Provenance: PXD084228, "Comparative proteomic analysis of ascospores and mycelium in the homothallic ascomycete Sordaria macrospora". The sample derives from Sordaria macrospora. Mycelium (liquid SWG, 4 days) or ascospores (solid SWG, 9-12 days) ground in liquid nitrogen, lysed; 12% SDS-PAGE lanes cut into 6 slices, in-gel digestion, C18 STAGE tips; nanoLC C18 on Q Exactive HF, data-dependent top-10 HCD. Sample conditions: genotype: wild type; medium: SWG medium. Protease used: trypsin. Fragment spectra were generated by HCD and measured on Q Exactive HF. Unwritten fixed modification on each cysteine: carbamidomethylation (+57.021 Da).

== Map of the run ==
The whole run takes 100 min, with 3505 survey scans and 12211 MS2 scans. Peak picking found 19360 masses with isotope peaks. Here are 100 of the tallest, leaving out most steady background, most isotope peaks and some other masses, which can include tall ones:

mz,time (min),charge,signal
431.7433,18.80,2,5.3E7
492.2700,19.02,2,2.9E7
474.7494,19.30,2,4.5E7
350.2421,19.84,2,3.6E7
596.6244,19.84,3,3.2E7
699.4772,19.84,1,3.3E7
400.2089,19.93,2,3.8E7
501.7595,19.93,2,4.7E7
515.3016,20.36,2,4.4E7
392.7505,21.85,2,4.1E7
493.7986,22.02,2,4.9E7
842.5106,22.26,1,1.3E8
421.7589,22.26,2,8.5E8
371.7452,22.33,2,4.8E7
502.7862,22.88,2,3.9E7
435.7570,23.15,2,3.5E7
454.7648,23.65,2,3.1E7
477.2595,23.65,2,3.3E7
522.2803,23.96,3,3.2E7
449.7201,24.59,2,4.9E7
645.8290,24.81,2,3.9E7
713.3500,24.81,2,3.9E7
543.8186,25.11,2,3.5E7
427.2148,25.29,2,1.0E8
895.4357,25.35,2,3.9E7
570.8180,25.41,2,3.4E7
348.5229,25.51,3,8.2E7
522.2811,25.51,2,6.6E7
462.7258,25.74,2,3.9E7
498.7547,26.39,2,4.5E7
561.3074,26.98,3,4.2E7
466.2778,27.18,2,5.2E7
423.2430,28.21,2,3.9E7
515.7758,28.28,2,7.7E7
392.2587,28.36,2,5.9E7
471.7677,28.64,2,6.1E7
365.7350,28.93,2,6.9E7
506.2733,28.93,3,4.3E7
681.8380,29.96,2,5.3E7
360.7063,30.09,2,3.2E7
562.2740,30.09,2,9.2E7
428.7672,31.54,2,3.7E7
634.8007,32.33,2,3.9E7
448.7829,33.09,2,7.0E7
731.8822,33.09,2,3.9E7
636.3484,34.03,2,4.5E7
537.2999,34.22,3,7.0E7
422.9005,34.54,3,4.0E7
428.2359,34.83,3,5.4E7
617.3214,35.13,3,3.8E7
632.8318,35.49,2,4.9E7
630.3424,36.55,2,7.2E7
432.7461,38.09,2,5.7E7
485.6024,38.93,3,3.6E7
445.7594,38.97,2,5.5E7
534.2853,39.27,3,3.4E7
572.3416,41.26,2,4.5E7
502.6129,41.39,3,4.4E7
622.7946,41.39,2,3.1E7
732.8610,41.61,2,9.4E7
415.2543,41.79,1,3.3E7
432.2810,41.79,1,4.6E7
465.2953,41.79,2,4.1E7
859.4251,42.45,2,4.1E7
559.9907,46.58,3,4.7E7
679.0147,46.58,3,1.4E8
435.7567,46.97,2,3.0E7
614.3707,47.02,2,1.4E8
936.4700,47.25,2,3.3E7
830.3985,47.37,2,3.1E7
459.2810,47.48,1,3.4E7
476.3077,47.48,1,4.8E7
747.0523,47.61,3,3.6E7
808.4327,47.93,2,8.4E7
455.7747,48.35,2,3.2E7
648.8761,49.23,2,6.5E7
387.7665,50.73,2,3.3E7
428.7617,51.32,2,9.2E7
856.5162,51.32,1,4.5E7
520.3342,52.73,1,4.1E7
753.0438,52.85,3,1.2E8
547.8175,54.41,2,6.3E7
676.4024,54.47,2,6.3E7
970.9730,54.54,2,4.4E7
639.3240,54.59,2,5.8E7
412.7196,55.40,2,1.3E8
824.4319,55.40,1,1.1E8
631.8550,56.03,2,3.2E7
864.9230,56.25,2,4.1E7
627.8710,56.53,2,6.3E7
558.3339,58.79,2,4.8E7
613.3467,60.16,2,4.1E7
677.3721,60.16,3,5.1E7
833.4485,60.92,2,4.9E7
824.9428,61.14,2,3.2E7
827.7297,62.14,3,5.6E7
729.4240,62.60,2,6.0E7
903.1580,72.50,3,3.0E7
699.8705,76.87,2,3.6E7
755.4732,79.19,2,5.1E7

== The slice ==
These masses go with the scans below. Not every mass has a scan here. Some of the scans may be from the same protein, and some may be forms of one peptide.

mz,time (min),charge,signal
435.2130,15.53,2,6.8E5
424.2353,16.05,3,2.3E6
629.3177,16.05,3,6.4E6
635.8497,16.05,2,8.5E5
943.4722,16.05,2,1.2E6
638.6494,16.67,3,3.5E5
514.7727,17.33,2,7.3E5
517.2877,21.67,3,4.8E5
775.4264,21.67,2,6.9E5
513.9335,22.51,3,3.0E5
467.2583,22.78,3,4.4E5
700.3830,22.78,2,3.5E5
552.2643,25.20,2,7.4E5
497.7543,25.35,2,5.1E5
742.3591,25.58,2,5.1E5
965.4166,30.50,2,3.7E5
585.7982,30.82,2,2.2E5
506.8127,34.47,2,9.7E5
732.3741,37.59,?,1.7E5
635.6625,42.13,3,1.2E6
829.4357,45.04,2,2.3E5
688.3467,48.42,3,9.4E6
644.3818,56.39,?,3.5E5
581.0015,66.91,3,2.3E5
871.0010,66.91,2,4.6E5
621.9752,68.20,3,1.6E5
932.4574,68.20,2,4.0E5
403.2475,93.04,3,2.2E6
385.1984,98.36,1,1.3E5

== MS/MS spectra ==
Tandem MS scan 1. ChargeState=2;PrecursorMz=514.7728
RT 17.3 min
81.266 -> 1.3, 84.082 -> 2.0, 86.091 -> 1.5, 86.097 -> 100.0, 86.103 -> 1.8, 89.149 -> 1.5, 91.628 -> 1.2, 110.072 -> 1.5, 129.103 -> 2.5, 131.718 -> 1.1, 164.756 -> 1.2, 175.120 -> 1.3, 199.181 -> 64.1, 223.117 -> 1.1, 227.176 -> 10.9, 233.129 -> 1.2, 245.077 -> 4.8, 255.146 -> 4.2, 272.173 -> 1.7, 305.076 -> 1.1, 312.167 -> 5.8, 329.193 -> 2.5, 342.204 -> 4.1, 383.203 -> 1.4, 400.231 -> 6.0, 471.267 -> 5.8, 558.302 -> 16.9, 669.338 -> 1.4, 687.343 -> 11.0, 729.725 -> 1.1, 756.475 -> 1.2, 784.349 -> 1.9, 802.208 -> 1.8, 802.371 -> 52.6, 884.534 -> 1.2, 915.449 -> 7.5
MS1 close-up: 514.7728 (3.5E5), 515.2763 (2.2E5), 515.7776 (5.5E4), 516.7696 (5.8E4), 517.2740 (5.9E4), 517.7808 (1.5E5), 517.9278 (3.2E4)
Peak assignments: imm L/I 86.097; y1 175.120; a2 199.181; b2 227.176; int(DE) 245.077; y2-NH3 255.146; y2 272.173; y3-NH3 312.167; y3 329.193; b3 342.204; y4-NH3 383.203; y4 400.231; y5 471.267; y6 558.302; y7-H2O 669.338; y7 687.343; y8-H2O 784.349; y8 802.371; y9 915.449
Candidate peptides:
1) LIDESAAGPR, 99%
Protein: O-methyltransferase (SMACR_05047, A0A8S8ZZ85)

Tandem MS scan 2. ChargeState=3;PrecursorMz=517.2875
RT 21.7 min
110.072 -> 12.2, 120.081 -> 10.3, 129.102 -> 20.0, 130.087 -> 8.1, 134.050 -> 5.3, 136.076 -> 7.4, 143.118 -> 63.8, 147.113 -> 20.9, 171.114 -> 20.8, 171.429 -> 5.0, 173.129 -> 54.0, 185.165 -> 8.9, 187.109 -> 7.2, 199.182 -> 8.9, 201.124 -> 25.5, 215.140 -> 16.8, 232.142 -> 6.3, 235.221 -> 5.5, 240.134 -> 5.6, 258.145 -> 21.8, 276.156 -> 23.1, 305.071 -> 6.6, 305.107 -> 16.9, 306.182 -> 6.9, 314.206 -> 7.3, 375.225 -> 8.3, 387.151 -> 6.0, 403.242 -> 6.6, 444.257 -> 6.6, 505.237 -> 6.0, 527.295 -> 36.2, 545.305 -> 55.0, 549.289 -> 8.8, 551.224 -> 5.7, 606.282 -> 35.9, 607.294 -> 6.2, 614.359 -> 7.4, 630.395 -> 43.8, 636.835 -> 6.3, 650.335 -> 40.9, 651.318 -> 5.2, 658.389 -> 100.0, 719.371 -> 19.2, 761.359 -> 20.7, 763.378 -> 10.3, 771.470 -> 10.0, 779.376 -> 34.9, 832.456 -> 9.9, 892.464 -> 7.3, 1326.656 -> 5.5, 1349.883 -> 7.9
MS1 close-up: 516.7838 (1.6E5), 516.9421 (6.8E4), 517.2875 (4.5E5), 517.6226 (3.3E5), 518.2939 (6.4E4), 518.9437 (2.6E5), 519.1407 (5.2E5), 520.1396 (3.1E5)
Peak assignments: y1-H2O 129.102; y1-NH3 130.087; y1 147.113; int(VT-CO) 173.129; int(SV) 187.109; int(VT) 201.124; int(TL) 215.140; y2-H2O 258.145; y2 276.156; y3 375.225; b4 444.257; b5-H2O 527.295; b5 545.305; y5 549.289; a6 630.395; y6 650.335; b6 658.389; b7 771.470; y7 779.376; y8 892.464
Candidate peptides:
1) RVTSTLLETSSVEK, 99%
Protein: Proteasome subunit alpha type (SMACR_01694, A0A8S9A458)

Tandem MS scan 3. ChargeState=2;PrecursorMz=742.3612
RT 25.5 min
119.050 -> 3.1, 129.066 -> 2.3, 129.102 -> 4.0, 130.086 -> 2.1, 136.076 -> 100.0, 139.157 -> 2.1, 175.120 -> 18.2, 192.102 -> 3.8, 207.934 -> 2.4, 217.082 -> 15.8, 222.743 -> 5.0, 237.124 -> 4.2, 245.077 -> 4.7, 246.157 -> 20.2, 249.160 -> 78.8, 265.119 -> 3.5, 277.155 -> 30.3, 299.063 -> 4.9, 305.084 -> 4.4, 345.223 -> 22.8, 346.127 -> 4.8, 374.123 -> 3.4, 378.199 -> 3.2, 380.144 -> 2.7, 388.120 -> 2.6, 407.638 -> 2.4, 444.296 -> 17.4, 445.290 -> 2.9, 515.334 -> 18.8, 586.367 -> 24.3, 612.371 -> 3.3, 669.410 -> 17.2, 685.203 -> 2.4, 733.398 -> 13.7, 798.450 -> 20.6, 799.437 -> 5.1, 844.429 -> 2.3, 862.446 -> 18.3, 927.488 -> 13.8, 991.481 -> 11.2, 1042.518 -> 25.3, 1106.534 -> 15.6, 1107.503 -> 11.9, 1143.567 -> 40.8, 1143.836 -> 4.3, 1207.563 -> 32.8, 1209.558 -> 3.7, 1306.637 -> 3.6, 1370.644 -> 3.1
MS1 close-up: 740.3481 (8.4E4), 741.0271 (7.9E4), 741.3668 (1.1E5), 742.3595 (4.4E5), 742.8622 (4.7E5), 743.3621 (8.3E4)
Peak assignments: imm Y 136.076; y1 175.120; int(TD) 217.082; int(YT-CO) 237.124; int(DE) 245.077; y2 246.157; a2 249.160; int(YT) 265.119; b2 277.155; y3 345.223; int(TDE) 346.127; int(DEE) 374.123; b3 378.199; int(YTD) 380.144; y4 444.296; y5 515.334; y6 586.367; y7-CH4SO 669.410; y7 733.398; y8-CH4SO 798.450; y8-H2O 844.429; y8 862.446; y9-CH4SO 927.488; y9 991.481; y10-CH4SO 1042.518; y10 1106.534; y11-CH4SO 1143.567; y11 1207.563; y12-CH4SO 1306.637; y12 1370.644
Candidate peptides:
1) IYTDEEM(ox)AAVVAR, 99%
Protein: Proteasome subunit alpha type (SMACR_01694, A0A8S9A458)

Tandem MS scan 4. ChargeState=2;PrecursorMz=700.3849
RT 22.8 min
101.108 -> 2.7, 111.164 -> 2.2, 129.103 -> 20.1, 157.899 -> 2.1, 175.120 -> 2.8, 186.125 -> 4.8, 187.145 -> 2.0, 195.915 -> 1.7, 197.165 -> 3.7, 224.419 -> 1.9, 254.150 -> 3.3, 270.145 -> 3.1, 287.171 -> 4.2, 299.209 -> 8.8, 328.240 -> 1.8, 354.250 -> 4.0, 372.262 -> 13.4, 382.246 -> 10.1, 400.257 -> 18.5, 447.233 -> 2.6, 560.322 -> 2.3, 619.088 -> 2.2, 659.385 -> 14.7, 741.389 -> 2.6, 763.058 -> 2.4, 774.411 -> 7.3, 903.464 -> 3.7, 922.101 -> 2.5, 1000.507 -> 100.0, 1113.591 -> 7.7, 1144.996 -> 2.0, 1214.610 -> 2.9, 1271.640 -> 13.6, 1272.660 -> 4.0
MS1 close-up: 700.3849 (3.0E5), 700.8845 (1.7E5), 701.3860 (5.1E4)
Peak assignments: a1 101.108; y1 175.120; b2 186.125; b3-NH3 270.145; b3 287.171; a4 372.262; b4-H2O 382.246; b4 400.257; y4 447.233; y5 560.322; y6 659.385; b7 741.389; y7 774.411; y8 903.464; y9 1000.507; y10 1113.591; y12 1271.640
Candidate peptides:
1) KGTLPEDVISQGR, 99%
Protein: Uncharacterized protein (SMACR_03263, A0A8S9A4U6)

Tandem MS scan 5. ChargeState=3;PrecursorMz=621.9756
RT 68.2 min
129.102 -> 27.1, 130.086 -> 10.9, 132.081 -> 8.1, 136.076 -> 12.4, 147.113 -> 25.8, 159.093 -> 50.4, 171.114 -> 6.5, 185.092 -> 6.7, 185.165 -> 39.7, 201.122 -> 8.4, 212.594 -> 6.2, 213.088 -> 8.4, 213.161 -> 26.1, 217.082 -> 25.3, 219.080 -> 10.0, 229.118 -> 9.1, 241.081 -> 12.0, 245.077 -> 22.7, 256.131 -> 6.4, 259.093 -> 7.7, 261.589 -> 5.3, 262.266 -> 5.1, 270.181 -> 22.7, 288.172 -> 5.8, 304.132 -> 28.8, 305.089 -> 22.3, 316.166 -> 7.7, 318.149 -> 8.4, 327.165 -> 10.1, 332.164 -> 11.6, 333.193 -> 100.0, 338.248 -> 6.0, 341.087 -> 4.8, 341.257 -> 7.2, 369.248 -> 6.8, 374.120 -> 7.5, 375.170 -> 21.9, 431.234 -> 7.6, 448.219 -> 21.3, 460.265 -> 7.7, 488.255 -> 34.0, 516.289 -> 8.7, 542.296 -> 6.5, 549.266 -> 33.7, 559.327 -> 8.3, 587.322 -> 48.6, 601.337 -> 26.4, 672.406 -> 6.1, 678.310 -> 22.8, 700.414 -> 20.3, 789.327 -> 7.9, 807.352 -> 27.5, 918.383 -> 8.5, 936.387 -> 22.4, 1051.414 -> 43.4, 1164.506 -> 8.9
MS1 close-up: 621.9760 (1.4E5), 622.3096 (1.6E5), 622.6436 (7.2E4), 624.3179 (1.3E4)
Peak assignments: y1-H2O 129.102; y1-NH3 130.086; y1 147.113; imm W 159.093; int(LG) 171.114; a2 185.165; int(LD-CO) 201.122; b2 213.161; int(TD) 217.082; int(M(ox)A) 219.080; int(LD) 229.118; int(EE-H2O) 241.081; int(DE) 245.077; int(EE) 259.093; b3 270.181; int(GVM(ox)) 304.132; y2-NH3 316.166; int(VM(ox)A) 318.149; int(M(ox)AL) 332.164; y2 333.193; a4 341.257; b4 369.248; int(DEE) 374.120; int(GVM(ox)A) 375.170; int(VM(ox)AL) 431.234; y3 448.219; b5 516.289; y4 549.266; a6 559.327; b6 587.322; y5 678.310; b7 700.414; y6 807.352; y7-H2O 918.383; y7 936.387; y8 1051.414; y9 1164.506
Candidate peptides:
1) VLGVM(ox)ALLDEEETDWK, 99%
Protein: Inorganic pyrophosphatase (SMACR_00229, A0A8S9A903)

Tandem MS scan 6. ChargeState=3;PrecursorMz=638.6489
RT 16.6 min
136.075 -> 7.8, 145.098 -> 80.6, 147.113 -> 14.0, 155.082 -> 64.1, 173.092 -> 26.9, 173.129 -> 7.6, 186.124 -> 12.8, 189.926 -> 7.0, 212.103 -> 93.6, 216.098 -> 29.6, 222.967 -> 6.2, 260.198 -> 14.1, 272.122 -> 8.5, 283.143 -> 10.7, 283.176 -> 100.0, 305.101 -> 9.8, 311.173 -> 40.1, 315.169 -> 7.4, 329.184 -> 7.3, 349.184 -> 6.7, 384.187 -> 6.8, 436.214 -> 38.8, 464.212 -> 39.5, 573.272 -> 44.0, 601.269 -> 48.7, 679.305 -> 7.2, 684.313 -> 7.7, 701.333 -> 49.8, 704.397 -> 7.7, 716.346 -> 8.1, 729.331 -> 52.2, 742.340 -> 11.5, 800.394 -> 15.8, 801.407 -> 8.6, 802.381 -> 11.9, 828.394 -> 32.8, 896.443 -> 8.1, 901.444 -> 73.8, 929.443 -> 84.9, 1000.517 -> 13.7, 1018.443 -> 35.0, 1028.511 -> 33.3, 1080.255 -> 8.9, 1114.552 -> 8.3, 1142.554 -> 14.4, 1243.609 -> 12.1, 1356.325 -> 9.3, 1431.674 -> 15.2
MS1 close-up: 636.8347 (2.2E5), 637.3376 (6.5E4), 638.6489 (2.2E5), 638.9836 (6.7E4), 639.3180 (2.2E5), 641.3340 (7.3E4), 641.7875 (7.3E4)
Peak assignments: a2 145.098; b2-H2O 155.082; b2 173.092; int(PGG) 212.103; int(TN) 216.098; int(APGG) 283.143; int(PGGV) 311.173; int(TNV) 315.169; int(TVQ) 329.184; y3 349.184; b5 384.187; y4 464.212; y5 601.269; y13++ 716.346; y6 729.331; y7 828.394; y8 929.443; y9 1028.511; y10 1142.554; y11 1243.609; y13 1431.674
Candidate peptides:
1) TAPGGVSTTNVTVQHS(fo)SSR, 45%
2) TAPGGVSTTNVT(fo)VQHSSSR, 20%
3) TAPGGVSTTNVTVQHSSS(fo)R, 10%
4) TAPGGVSTTNVTVQHSS(fo)SR, 10%
Protein: Inorganic pyrophosphatase (SMACR_00229, A0A8S9A903)

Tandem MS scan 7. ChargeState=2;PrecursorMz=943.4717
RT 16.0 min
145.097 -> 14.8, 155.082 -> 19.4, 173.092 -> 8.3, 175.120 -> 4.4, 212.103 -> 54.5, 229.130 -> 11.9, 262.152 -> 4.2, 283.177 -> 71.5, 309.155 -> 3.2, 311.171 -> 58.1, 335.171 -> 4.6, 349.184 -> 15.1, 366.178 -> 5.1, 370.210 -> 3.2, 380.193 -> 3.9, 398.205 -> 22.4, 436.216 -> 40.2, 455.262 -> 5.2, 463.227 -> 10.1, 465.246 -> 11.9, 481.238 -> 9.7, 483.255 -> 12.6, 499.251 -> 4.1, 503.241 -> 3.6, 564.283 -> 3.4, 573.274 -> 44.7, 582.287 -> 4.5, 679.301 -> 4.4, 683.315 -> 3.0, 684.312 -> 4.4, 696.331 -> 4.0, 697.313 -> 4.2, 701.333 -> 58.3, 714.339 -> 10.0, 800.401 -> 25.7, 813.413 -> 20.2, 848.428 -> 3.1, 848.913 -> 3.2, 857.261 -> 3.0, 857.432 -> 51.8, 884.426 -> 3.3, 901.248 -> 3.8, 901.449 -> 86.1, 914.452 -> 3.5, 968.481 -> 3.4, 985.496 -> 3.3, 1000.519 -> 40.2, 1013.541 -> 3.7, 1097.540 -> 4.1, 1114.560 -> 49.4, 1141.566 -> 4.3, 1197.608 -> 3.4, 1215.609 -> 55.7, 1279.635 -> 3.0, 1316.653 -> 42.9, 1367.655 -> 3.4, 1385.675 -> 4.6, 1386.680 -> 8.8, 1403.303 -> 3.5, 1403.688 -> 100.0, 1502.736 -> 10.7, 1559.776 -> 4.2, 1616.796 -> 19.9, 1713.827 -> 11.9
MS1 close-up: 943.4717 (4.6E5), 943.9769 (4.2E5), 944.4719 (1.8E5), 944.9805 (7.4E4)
Peak assignments: a2 145.097; b2-H2O 155.082; b2 173.092; y1 175.120; int(PGG) 212.103; y2 262.152; b4-H2O 309.155; int(PGGV) 311.171; y3 349.184; b5-H2O 366.178; int(PGGVS) 398.205; y4 436.216; a6 455.262; b6-H2O 465.246; b6 483.255; int(PGGVST) 499.251; y5 573.274; y6-NH3 684.312; y6 701.333; y7 800.401; y17-H2O++ 848.428; y17-NH3++ 848.913; y17++ 857.432; y8-NH3 884.426; y8 901.449; b11 985.496; y9 1000.519; y10-NH3 1097.540; y10 1114.560; y11-H2O 1197.608; y11 1215.609; y12 1316.653; y13-H2O 1385.675; y13 1403.688; y15 1559.776; y16 1616.796
Candidate peptides:
1) TAPGGVSTTNVTVQHSSSR, 99%
Protein: Inorganic pyrophosphatase (SMACR_00229, A0A8S9A903)

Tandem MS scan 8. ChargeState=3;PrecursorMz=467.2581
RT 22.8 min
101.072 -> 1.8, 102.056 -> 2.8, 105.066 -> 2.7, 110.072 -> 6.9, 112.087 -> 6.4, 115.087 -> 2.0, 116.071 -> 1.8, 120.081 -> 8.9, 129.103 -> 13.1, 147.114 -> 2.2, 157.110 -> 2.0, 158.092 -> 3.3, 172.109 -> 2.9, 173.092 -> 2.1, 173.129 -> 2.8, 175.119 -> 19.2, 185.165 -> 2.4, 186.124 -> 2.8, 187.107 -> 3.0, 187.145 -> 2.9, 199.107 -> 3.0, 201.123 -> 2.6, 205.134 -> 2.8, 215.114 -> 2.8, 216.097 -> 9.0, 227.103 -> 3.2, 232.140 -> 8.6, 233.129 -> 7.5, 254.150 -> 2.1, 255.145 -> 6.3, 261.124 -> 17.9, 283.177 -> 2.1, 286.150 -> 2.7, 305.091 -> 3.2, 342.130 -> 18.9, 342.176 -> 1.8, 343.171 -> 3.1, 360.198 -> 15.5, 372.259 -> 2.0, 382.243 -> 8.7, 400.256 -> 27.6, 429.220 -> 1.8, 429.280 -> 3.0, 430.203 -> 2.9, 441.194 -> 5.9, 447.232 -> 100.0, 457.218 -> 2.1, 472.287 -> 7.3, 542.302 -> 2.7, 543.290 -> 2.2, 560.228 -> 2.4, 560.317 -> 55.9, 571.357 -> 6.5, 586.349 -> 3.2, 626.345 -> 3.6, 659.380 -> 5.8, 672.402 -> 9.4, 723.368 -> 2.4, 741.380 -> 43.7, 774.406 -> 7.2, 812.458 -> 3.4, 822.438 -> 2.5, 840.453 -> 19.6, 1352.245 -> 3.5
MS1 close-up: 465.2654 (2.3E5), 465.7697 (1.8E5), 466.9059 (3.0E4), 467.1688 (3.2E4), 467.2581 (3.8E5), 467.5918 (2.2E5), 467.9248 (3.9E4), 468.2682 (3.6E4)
Same neutral mass as scan 4, at another charge and at about the same time. The peaks in common include that scan's b2, b4, b7, y1, y4, y5, y6 and y7.
Peak assignments: imm Q 101.072; imm E 102.056; imm R-NH3 112.087; y1-H2O 157.110; y1-NH3 158.092; int(IS-CO) 173.129; y1 175.119; b2 186.124; int(PE-CO) 199.107; int(IS) 201.123; y2-NH3 215.114; int(SQ) 216.097; int(PE) 227.103; y2 232.140; int(PED) 342.130; y3-NH3 343.171; y3 360.198; a4 372.259; b4-H2O 382.243; b4 400.256; y4-H2O 429.220; y4-NH3 430.203; y4 447.232; y5-H2O 542.302; y5-NH3 543.290; y5 560.317; b6 626.345; y6 659.380; b7-H2O 723.368; b7 741.380; y7 774.406; a8 812.458; b8-H2O 822.438; b8 840.453
Candidate peptides:
1) KGTLPEDVISQGR, 99%
Protein: Uncharacterized protein (SMACR_03263, A0A8S9A4U6)

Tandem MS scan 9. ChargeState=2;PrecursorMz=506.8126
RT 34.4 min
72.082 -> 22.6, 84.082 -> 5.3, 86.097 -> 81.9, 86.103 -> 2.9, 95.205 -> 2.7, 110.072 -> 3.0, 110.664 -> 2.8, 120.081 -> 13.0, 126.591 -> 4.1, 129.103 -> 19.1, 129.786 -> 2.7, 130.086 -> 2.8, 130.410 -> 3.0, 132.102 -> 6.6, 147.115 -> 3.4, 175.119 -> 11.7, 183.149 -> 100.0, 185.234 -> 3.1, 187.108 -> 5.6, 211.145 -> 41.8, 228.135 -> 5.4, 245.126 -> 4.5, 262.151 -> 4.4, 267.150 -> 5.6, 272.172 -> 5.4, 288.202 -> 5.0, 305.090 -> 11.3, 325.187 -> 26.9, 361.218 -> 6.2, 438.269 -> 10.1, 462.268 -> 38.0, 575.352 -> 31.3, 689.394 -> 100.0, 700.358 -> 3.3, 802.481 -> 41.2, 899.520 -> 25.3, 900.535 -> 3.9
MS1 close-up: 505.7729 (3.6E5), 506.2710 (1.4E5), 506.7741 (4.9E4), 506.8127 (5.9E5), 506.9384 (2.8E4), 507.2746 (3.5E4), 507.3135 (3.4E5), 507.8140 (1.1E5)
Peak assignments: imm V 72.082; imm L/I 86.097; y1 175.119; a2 183.149; int(VS) 187.108; b2 211.145; int(IN) 228.135; y2-NH3 245.126; y2 262.151; int(PIN) 325.187; y3 361.218; b4 438.269; y4 462.268; y5 575.352; y6 689.394; y7 802.481; y8 899.520
Candidate peptides:
1) IPINITVSR, 99%
Protein: Large ribosomal subunit protein uL15/eL18 domain-containing protein (SMACR_02075, A0A8S8ZQ26)

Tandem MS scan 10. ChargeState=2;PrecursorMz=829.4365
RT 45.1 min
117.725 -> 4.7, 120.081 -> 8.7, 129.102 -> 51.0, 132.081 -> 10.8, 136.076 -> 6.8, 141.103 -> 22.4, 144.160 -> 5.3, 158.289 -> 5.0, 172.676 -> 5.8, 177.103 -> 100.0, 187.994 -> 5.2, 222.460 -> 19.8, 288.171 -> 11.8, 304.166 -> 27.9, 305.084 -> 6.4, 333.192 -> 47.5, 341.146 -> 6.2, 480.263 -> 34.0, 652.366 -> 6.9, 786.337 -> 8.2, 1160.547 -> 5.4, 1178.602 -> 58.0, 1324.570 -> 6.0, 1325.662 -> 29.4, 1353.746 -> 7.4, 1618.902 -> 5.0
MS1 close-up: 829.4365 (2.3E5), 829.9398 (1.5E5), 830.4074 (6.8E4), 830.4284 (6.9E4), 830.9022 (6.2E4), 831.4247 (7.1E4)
Peak assignments: none
Candidate peptides: no peptide assigned

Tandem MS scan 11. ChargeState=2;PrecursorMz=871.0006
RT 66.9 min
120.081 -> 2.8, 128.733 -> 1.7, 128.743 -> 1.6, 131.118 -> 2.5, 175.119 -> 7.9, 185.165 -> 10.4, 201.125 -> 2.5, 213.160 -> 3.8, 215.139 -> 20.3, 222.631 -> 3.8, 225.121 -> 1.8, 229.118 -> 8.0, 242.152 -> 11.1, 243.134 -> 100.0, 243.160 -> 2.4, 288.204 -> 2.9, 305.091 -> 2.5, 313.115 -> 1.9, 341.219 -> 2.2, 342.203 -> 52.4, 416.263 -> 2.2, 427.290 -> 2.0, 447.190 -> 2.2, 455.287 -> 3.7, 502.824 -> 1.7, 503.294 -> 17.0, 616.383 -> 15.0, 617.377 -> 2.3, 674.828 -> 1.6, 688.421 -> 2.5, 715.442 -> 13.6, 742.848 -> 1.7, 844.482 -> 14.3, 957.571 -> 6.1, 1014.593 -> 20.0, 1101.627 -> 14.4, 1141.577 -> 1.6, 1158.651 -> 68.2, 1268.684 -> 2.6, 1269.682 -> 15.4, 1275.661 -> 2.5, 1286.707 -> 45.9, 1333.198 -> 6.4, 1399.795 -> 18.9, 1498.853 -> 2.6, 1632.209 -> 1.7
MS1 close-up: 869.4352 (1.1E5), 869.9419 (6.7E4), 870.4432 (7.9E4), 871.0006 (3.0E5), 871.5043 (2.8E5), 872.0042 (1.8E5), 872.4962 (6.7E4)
Peak assignments: y1 175.119; int(VI-CO) 185.165; int(LS) 201.125; int(VI) 213.160; a2 215.139; b2-H2O 225.121; int(EV) 229.118; int(IQ) 242.152; b2 243.134; y2 288.204; int(VIQ) 341.219; b3 342.203; y3 416.263; a4 427.290; b4 455.287; y4 503.294; y5 616.383; y6 715.442; y7 844.482; y8 957.571; y9 1014.593; y10 1101.627; y11 1158.651; y12-H2O 1268.684; y12-NH3 1269.682; y12 1286.707; y13 1399.795; y14 1498.853
Candidate peptides:
1) IEVIQGSGLEVLSQLR, 99%
Protein: O-methyltransferase (SMACR_05047, A0A8S8ZZ85)

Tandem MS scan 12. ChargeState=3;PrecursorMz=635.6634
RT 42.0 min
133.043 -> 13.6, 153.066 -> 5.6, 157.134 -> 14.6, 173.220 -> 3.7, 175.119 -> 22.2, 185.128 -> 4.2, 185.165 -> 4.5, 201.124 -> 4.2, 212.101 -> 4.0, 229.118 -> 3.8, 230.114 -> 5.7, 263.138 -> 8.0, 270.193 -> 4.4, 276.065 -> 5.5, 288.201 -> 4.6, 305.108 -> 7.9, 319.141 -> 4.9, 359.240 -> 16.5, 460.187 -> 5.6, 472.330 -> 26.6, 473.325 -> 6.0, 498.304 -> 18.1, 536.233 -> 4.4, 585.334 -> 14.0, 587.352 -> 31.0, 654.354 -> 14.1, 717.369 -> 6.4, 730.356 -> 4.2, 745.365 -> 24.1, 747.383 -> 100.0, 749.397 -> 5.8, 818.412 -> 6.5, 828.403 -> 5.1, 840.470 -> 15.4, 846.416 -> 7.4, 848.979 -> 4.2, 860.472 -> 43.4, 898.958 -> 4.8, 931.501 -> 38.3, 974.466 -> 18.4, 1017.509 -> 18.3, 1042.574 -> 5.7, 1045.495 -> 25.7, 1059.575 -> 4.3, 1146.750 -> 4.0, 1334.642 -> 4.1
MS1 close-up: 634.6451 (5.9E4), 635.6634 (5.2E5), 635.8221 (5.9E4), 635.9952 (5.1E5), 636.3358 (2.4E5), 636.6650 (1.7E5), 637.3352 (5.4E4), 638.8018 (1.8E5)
Peak assignments: imm C(cam) 133.043; int(AI-CO) 157.134; y1 175.119; int(AI) 185.128; int(VE-CO) 201.124; int(TQ-H2O) 212.101; int(VE) 229.118; int(TQ) 230.114; b2 270.193; int(CD) 276.065; y2 288.201; y3 359.240; int(AICD) 460.187; y4 472.330; b4 498.304; b5 585.334; y5 587.352; a6 717.369; y6-NH3 730.356; b6 745.365; y6 747.383; b7-H2O 828.403; b7 846.416; y7 860.472; y8 931.501; b8 974.466; a9 1017.509; b9 1045.495; y9 1059.575
Candidate peptides:
1) LRVESCTQAICDLALR, 99%
Protein: Proteasome subunit alpha type (SMACR_01694, A0A8S9A458)

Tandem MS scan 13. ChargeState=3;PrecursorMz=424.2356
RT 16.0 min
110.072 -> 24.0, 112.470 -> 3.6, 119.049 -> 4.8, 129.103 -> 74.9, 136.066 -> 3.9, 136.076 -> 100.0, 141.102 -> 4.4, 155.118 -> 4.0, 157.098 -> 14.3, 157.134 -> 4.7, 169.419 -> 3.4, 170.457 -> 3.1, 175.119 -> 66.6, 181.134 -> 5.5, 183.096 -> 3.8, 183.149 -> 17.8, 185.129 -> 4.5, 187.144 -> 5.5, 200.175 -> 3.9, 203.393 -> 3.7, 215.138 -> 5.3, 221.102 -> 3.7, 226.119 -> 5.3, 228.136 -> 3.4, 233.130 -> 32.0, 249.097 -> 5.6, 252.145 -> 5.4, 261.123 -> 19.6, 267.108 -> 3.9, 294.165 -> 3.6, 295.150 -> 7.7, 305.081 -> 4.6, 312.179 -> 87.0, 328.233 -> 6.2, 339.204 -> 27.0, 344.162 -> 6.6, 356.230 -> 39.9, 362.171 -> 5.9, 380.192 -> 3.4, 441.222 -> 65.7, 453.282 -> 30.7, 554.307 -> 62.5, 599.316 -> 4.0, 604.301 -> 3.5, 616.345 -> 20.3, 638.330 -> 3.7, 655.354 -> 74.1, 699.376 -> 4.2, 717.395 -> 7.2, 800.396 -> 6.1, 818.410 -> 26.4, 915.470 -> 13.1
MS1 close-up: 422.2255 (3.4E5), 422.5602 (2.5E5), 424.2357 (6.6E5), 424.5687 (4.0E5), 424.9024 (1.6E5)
Peak assignments: imm H 110.072; int(VG-CO) 129.103; imm Y 136.076; int(VG) 157.098; y1 175.119; int(TL-CO) 187.144; a2 200.175; int(TL) 215.138; int(GAP) 226.119; int(VGA) 228.136; int(PY-CO) 233.130; int(EH-H2O) 249.097; int(PY) 261.123; int(EH) 267.108; y2-NH3 295.150; y2 312.179; a4 328.233; b4-NH3 339.204; int(PYT-H2O) 344.162; b4 356.230; int(PYT) 362.171; int(LEH) 380.192; y3 441.222; b5 453.282; y4 554.307; b6-NH3 599.316; int(PYTLE) 604.301; b6 616.345; y5-NH3 638.330; y5 655.354; b7 717.395; y6 818.410; y7 915.470
Candidate peptides:
1) KVGAPYTLEHR, 99%
Protein: Inorganic pyrophosphatase (SMACR_00229, A0A8S9A903)

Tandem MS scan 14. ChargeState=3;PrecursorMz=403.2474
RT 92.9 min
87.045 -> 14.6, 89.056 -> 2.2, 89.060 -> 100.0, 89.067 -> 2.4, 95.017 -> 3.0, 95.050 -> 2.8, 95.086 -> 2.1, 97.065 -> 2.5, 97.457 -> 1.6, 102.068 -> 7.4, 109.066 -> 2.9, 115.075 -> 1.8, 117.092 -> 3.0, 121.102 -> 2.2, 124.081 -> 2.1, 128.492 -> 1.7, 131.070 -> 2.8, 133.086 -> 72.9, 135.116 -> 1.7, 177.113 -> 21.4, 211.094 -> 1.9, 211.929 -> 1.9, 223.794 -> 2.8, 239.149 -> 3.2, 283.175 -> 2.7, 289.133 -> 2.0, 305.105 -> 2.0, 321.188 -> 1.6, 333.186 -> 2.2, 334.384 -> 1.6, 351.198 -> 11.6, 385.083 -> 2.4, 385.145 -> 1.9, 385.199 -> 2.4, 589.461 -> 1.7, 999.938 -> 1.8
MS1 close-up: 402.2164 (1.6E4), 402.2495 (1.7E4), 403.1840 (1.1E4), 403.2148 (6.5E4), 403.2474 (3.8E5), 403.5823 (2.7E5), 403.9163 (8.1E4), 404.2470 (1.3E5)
Peak assignments: none
Candidate peptides: no peptide assigned

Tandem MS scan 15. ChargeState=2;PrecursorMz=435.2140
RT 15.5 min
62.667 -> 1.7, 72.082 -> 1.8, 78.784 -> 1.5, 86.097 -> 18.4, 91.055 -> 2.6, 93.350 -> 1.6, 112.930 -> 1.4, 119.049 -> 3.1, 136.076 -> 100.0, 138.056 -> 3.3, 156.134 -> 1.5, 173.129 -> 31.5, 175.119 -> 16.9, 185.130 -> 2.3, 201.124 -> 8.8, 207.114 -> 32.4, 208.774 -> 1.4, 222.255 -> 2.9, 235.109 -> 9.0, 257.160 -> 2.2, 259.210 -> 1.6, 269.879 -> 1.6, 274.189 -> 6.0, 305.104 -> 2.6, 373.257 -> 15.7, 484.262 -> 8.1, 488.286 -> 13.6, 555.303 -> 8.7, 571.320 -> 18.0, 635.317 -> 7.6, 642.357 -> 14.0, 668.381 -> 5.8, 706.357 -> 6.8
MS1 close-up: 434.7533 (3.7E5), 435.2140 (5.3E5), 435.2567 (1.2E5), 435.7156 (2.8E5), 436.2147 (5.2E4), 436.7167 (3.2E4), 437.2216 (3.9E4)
Peak assignments: imm V 72.082; imm Y 136.076; y1 175.119; a2 207.114; b2 235.109; y2-NH3 257.160; y2 274.189; y3 373.257; y4 488.286; y5-CH4SO 571.320; y5 635.317; y6-CH4SO 642.357; y6 706.357
Candidate peptides:
1) YAM(ox)DVVR, 99%
Protein: Inorganic pyrophosphatase (SMACR_00229, A0A8S9A903)

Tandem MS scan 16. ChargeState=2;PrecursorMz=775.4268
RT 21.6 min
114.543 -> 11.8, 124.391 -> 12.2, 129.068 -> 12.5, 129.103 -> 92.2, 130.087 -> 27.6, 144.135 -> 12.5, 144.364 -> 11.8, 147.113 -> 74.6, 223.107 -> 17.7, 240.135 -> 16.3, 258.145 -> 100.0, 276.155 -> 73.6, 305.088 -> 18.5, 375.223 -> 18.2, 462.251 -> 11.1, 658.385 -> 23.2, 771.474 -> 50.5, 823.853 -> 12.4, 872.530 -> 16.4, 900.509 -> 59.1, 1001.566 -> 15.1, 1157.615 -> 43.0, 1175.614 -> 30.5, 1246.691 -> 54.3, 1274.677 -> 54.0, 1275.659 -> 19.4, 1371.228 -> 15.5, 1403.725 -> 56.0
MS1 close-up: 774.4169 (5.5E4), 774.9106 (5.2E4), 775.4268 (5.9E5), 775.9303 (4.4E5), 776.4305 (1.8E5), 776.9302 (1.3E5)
The same neutral mass as scan 2, in a different charge state and at about the same time. Shared peaks include that scan's b6, b7, y1, y2 and y3.
Peak assignments: y1-H2O 129.103; y1-NH3 130.087; y1 147.113; y2-H2O 258.145; y2 276.155; y3 375.223; y4 462.251; b6 658.385; b7 771.474; b8 900.509; b9 1001.566; b11-H2O 1157.615; b11 1175.614; a12 1246.691; b12 1274.677; b13 1403.725
Candidate peptides:
1) RVTSTLLETSSVEK, 99%
Protein: Proteasome subunit alpha type (SMACR_01694, A0A8S9A458)

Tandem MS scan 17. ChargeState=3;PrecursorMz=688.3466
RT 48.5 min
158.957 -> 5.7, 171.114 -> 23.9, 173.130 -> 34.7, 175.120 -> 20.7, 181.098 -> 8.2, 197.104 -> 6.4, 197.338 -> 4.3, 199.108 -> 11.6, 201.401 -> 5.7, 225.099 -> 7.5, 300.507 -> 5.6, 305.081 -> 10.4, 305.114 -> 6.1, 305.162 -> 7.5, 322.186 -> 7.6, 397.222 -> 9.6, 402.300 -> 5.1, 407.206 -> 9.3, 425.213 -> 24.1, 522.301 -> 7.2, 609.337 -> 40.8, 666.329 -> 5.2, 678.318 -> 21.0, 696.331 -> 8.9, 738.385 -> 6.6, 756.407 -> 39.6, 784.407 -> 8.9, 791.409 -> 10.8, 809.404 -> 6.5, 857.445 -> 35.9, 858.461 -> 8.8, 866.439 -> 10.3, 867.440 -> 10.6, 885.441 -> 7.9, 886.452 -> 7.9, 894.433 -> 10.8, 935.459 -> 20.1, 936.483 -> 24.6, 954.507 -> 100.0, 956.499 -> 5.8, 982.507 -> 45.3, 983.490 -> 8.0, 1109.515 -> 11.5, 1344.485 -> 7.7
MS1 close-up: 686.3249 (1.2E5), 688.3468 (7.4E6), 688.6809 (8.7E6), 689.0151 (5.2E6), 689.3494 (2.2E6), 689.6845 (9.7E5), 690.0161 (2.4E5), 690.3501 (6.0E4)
Peak assignments: none
Candidate peptides: unknown

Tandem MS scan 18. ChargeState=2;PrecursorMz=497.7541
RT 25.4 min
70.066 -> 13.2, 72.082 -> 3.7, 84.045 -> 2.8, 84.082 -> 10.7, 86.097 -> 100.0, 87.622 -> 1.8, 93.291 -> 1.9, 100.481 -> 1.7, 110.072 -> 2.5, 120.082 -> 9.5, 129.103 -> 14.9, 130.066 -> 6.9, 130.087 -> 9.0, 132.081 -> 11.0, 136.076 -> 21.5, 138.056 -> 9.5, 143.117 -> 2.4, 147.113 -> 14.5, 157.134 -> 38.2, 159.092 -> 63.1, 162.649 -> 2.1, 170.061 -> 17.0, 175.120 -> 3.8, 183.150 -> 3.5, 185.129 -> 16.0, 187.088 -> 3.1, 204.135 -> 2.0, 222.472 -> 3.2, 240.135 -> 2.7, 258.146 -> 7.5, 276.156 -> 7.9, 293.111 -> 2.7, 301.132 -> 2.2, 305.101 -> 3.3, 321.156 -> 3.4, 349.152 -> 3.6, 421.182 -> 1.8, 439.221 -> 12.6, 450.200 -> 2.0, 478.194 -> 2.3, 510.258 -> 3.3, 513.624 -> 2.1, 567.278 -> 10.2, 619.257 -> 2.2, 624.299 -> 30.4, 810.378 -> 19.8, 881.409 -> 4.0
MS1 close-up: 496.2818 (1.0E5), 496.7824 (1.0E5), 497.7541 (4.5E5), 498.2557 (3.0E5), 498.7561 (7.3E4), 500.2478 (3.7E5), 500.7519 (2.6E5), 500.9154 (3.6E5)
Peak assignments: imm E-H2O 84.045; imm K-NH3 84.082; imm L/I 86.097; y1-H2O 129.103; y1-NH3 130.087; imm Y 136.076; y1 147.113; a2 157.134; imm W 159.092; b2 185.129; y2-H2O 258.146; y2 276.156; int(YE) 293.111; int(WGG) 301.132; int(GGAY) 349.152; y3 439.221; y4 510.258; y5 567.278; y6 624.299; y7 810.378; y8 881.409
Candidate peptides:
1) LAWGGAYEK, 99%
Protein: Methyltransferase type 12 domain-containing protein (SMACR_03055, A0A8S8ZSQ6)

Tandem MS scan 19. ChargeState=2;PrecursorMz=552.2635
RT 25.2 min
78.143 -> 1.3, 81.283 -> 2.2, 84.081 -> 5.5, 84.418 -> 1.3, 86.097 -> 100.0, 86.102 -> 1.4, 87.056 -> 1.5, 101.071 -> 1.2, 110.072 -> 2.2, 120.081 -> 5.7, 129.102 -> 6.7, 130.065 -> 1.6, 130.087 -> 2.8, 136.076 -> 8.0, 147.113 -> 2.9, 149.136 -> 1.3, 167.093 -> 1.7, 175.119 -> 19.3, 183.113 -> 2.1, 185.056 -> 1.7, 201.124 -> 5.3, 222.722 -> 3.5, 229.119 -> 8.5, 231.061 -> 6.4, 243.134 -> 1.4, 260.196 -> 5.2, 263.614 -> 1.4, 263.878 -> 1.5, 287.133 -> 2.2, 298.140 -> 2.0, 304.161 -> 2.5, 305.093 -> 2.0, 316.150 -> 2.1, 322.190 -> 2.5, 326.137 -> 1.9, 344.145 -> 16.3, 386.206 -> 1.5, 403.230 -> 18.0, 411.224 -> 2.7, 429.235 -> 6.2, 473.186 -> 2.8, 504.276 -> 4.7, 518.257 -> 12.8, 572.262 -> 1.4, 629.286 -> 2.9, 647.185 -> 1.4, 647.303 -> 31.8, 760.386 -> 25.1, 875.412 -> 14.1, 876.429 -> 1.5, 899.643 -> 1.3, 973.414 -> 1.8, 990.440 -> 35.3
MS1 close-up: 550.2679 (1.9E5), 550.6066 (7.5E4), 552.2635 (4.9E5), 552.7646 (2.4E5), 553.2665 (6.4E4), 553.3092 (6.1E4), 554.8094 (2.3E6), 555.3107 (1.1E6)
Peak assignments: imm L/I 86.097; y1 175.119; a2 201.124; b2 229.119; int(N(deam)D) 231.061; int(IE) 243.134; y2-NH3 287.133; y2 304.161; a3 316.150; b3-H2O 326.137; b3 344.145; y3-NH3 386.206; y3 403.230; int(N(deam)DIE) 473.186; y4 518.257; y5-H2O 629.286; y5 647.303; y6 760.386; y7 875.412; y8-NH3 973.414; y8 990.440
Candidate peptides:
1) LN(deam)DIEDVER, 99%
Protein: Inorganic pyrophosphatase (SMACR_00229, A0A8S9A903)

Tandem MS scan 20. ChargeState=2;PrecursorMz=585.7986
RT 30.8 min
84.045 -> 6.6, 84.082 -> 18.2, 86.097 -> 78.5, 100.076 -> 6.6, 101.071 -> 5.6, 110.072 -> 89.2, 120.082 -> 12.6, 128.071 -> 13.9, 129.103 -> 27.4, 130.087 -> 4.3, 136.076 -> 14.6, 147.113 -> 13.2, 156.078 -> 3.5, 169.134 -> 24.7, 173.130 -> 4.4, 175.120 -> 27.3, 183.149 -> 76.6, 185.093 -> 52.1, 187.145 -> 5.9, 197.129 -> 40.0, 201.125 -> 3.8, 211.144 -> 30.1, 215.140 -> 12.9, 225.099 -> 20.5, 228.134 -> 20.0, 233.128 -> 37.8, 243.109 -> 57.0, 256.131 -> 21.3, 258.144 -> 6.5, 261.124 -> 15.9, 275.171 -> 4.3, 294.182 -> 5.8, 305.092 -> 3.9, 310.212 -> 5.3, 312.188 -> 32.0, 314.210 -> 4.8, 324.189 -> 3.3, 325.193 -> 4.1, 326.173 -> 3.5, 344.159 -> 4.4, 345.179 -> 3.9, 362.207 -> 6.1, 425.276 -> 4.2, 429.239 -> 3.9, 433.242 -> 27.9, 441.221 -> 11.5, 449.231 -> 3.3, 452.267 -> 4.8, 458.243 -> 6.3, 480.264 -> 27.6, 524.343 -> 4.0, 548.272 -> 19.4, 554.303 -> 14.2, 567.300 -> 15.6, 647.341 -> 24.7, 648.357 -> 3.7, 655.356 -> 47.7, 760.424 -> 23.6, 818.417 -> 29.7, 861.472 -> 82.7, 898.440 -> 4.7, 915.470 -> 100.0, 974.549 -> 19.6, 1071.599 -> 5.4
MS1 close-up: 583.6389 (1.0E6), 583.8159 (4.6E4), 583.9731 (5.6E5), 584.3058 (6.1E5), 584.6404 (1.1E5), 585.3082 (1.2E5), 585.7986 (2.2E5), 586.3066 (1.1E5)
Against scan 13, the neutral mass is about 100.10 Da lighter. Shared peaks include that scan's y1, y3, y4, y5, y6 and y7. Shifted by that mass: scan 13's b4 to 256.131 (b3 here).
Peak assignments: imm E-H2O 84.045; imm L/I 86.097; a1 100.076; imm H 110.072; b1 128.071; imm Y 136.076; y1 175.120; b2 185.093; int(TL-CO) 187.145; int(TL-H2O) 197.129; int(TL) 215.140; a3 228.134; int(PY-CO) 233.128; b3 256.131; int(PY) 261.124; y3 441.221; y7-H2O++ 449.231; y7++ 458.243; y4 554.303; y5 655.356; y6 818.417; y7-NH3 898.440; y7 915.470
Candidate peptides:
1) (fo)-VGAPYTLEHR, 80%
Protein: Inorganic pyrophosphatase (SMACR_00229, A0A8S9A903), if the peptide is right

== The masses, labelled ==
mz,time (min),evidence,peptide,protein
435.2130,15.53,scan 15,YAM(ox)DVVR,Inorganic pyrophosphatase (A0A8S9A903)
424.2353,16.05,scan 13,KVGAPYTLEHR,Inorganic pyrophosphatase (A0A8S9A903)
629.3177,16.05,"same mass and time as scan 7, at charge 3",TAPGGVSTTNVTVQHSSSR,Inorganic pyrophosphatase (A0A8S9A903)
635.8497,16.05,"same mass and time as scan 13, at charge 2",KVGAPYTLEHR,Inorganic pyrophosphatase (A0A8S9A903)
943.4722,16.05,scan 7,TAPGGVSTTNVTVQHSSSR,Inorganic pyrophosphatase (A0A8S9A903)
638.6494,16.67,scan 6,TAPGGVSTTNVTVQHS(fo)SSR (site uncertain),Inorganic pyrophosphatase (A0A8S9A903)
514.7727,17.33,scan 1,LIDESAAGPR,O-methyltransferase (A0A8S8ZZ85)
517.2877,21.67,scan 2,RVTSTLLETSSVEK,Proteasome subunit alpha type (A0A8S9A458)
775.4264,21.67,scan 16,RVTSTLLETSSVEK,Proteasome subunit alpha type (A0A8S9A458)
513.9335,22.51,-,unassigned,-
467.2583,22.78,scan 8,KGTLPEDVISQGR,Uncharacterized protein (A0A8S9A4U6)
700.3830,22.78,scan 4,KGTLPEDVISQGR,Uncharacterized protein (A0A8S9A4U6)
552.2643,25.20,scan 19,LN(deam)DIEDVER,Inorganic pyrophosphatase (A0A8S9A903)
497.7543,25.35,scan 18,LAWGGAYEK,Methyltransferase type 12 domain-containing protein (A0A8S8ZSQ6)
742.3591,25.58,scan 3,IYTDEEM(ox)AAVVAR,Proteasome subunit alpha type (A0A8S9A458)
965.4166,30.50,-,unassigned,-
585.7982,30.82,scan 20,(fo)-VGAPYTLEHR (uncertain),"Inorganic pyrophosphatase (A0A8S9A903), if the peptide is right"
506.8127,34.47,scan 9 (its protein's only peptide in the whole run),IPINITVSR,Large ribosomal subunit protein uL15/eL18 domain-containing protein (A0A8S8ZQ26) (rests on one peptide)
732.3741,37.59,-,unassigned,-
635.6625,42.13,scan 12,LRVESCTQAICDLALR,Proteasome subunit alpha type (A0A8S9A458)
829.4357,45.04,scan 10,unassigned,-
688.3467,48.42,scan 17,unassigned,-
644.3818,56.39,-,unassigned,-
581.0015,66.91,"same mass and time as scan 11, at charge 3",IEVIQGSGLEVLSQLR,O-methyltransferase (A0A8S8ZZ85)
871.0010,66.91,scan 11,IEVIQGSGLEVLSQLR,O-methyltransferase (A0A8S8ZZ85)
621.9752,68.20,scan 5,VLGVM(ox)ALLDEEETDWK,Inorganic pyrophosphatase (A0A8S9A903)
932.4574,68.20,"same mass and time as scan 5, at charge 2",VLGVM(ox)ALLDEEETDWK,Inorganic pyrophosphatase (A0A8S9A903)
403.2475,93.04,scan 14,"likely an ethoxylated polymer, one of a series with steps of C2H4O",-
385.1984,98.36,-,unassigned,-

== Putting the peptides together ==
- Scans 1 and 11: 2 peptides of O-methyltransferase (SMACR_05047, A0A8S8ZZ85). These scans cover residues 129-144 and 195-204 of its 246 residues.
- Scans 2, 3, 12 and 16: 3 peptides of Proteasome subunit alpha type (SMACR_01694, A0A8S9A458). These scans cover residues 53-66, 107-122 and 229-241 of its 245 residues.
- Scans 5, 6, 7, 13, 15 and 19: 5 peptides of Inorganic pyrophosphatase (SMACR_00229, A0A8S9A903). These scans cover residues 98-108, 231-246, 260-268, 306-312 and 326-344 of its 379 residues. Scan 20 may belong here too.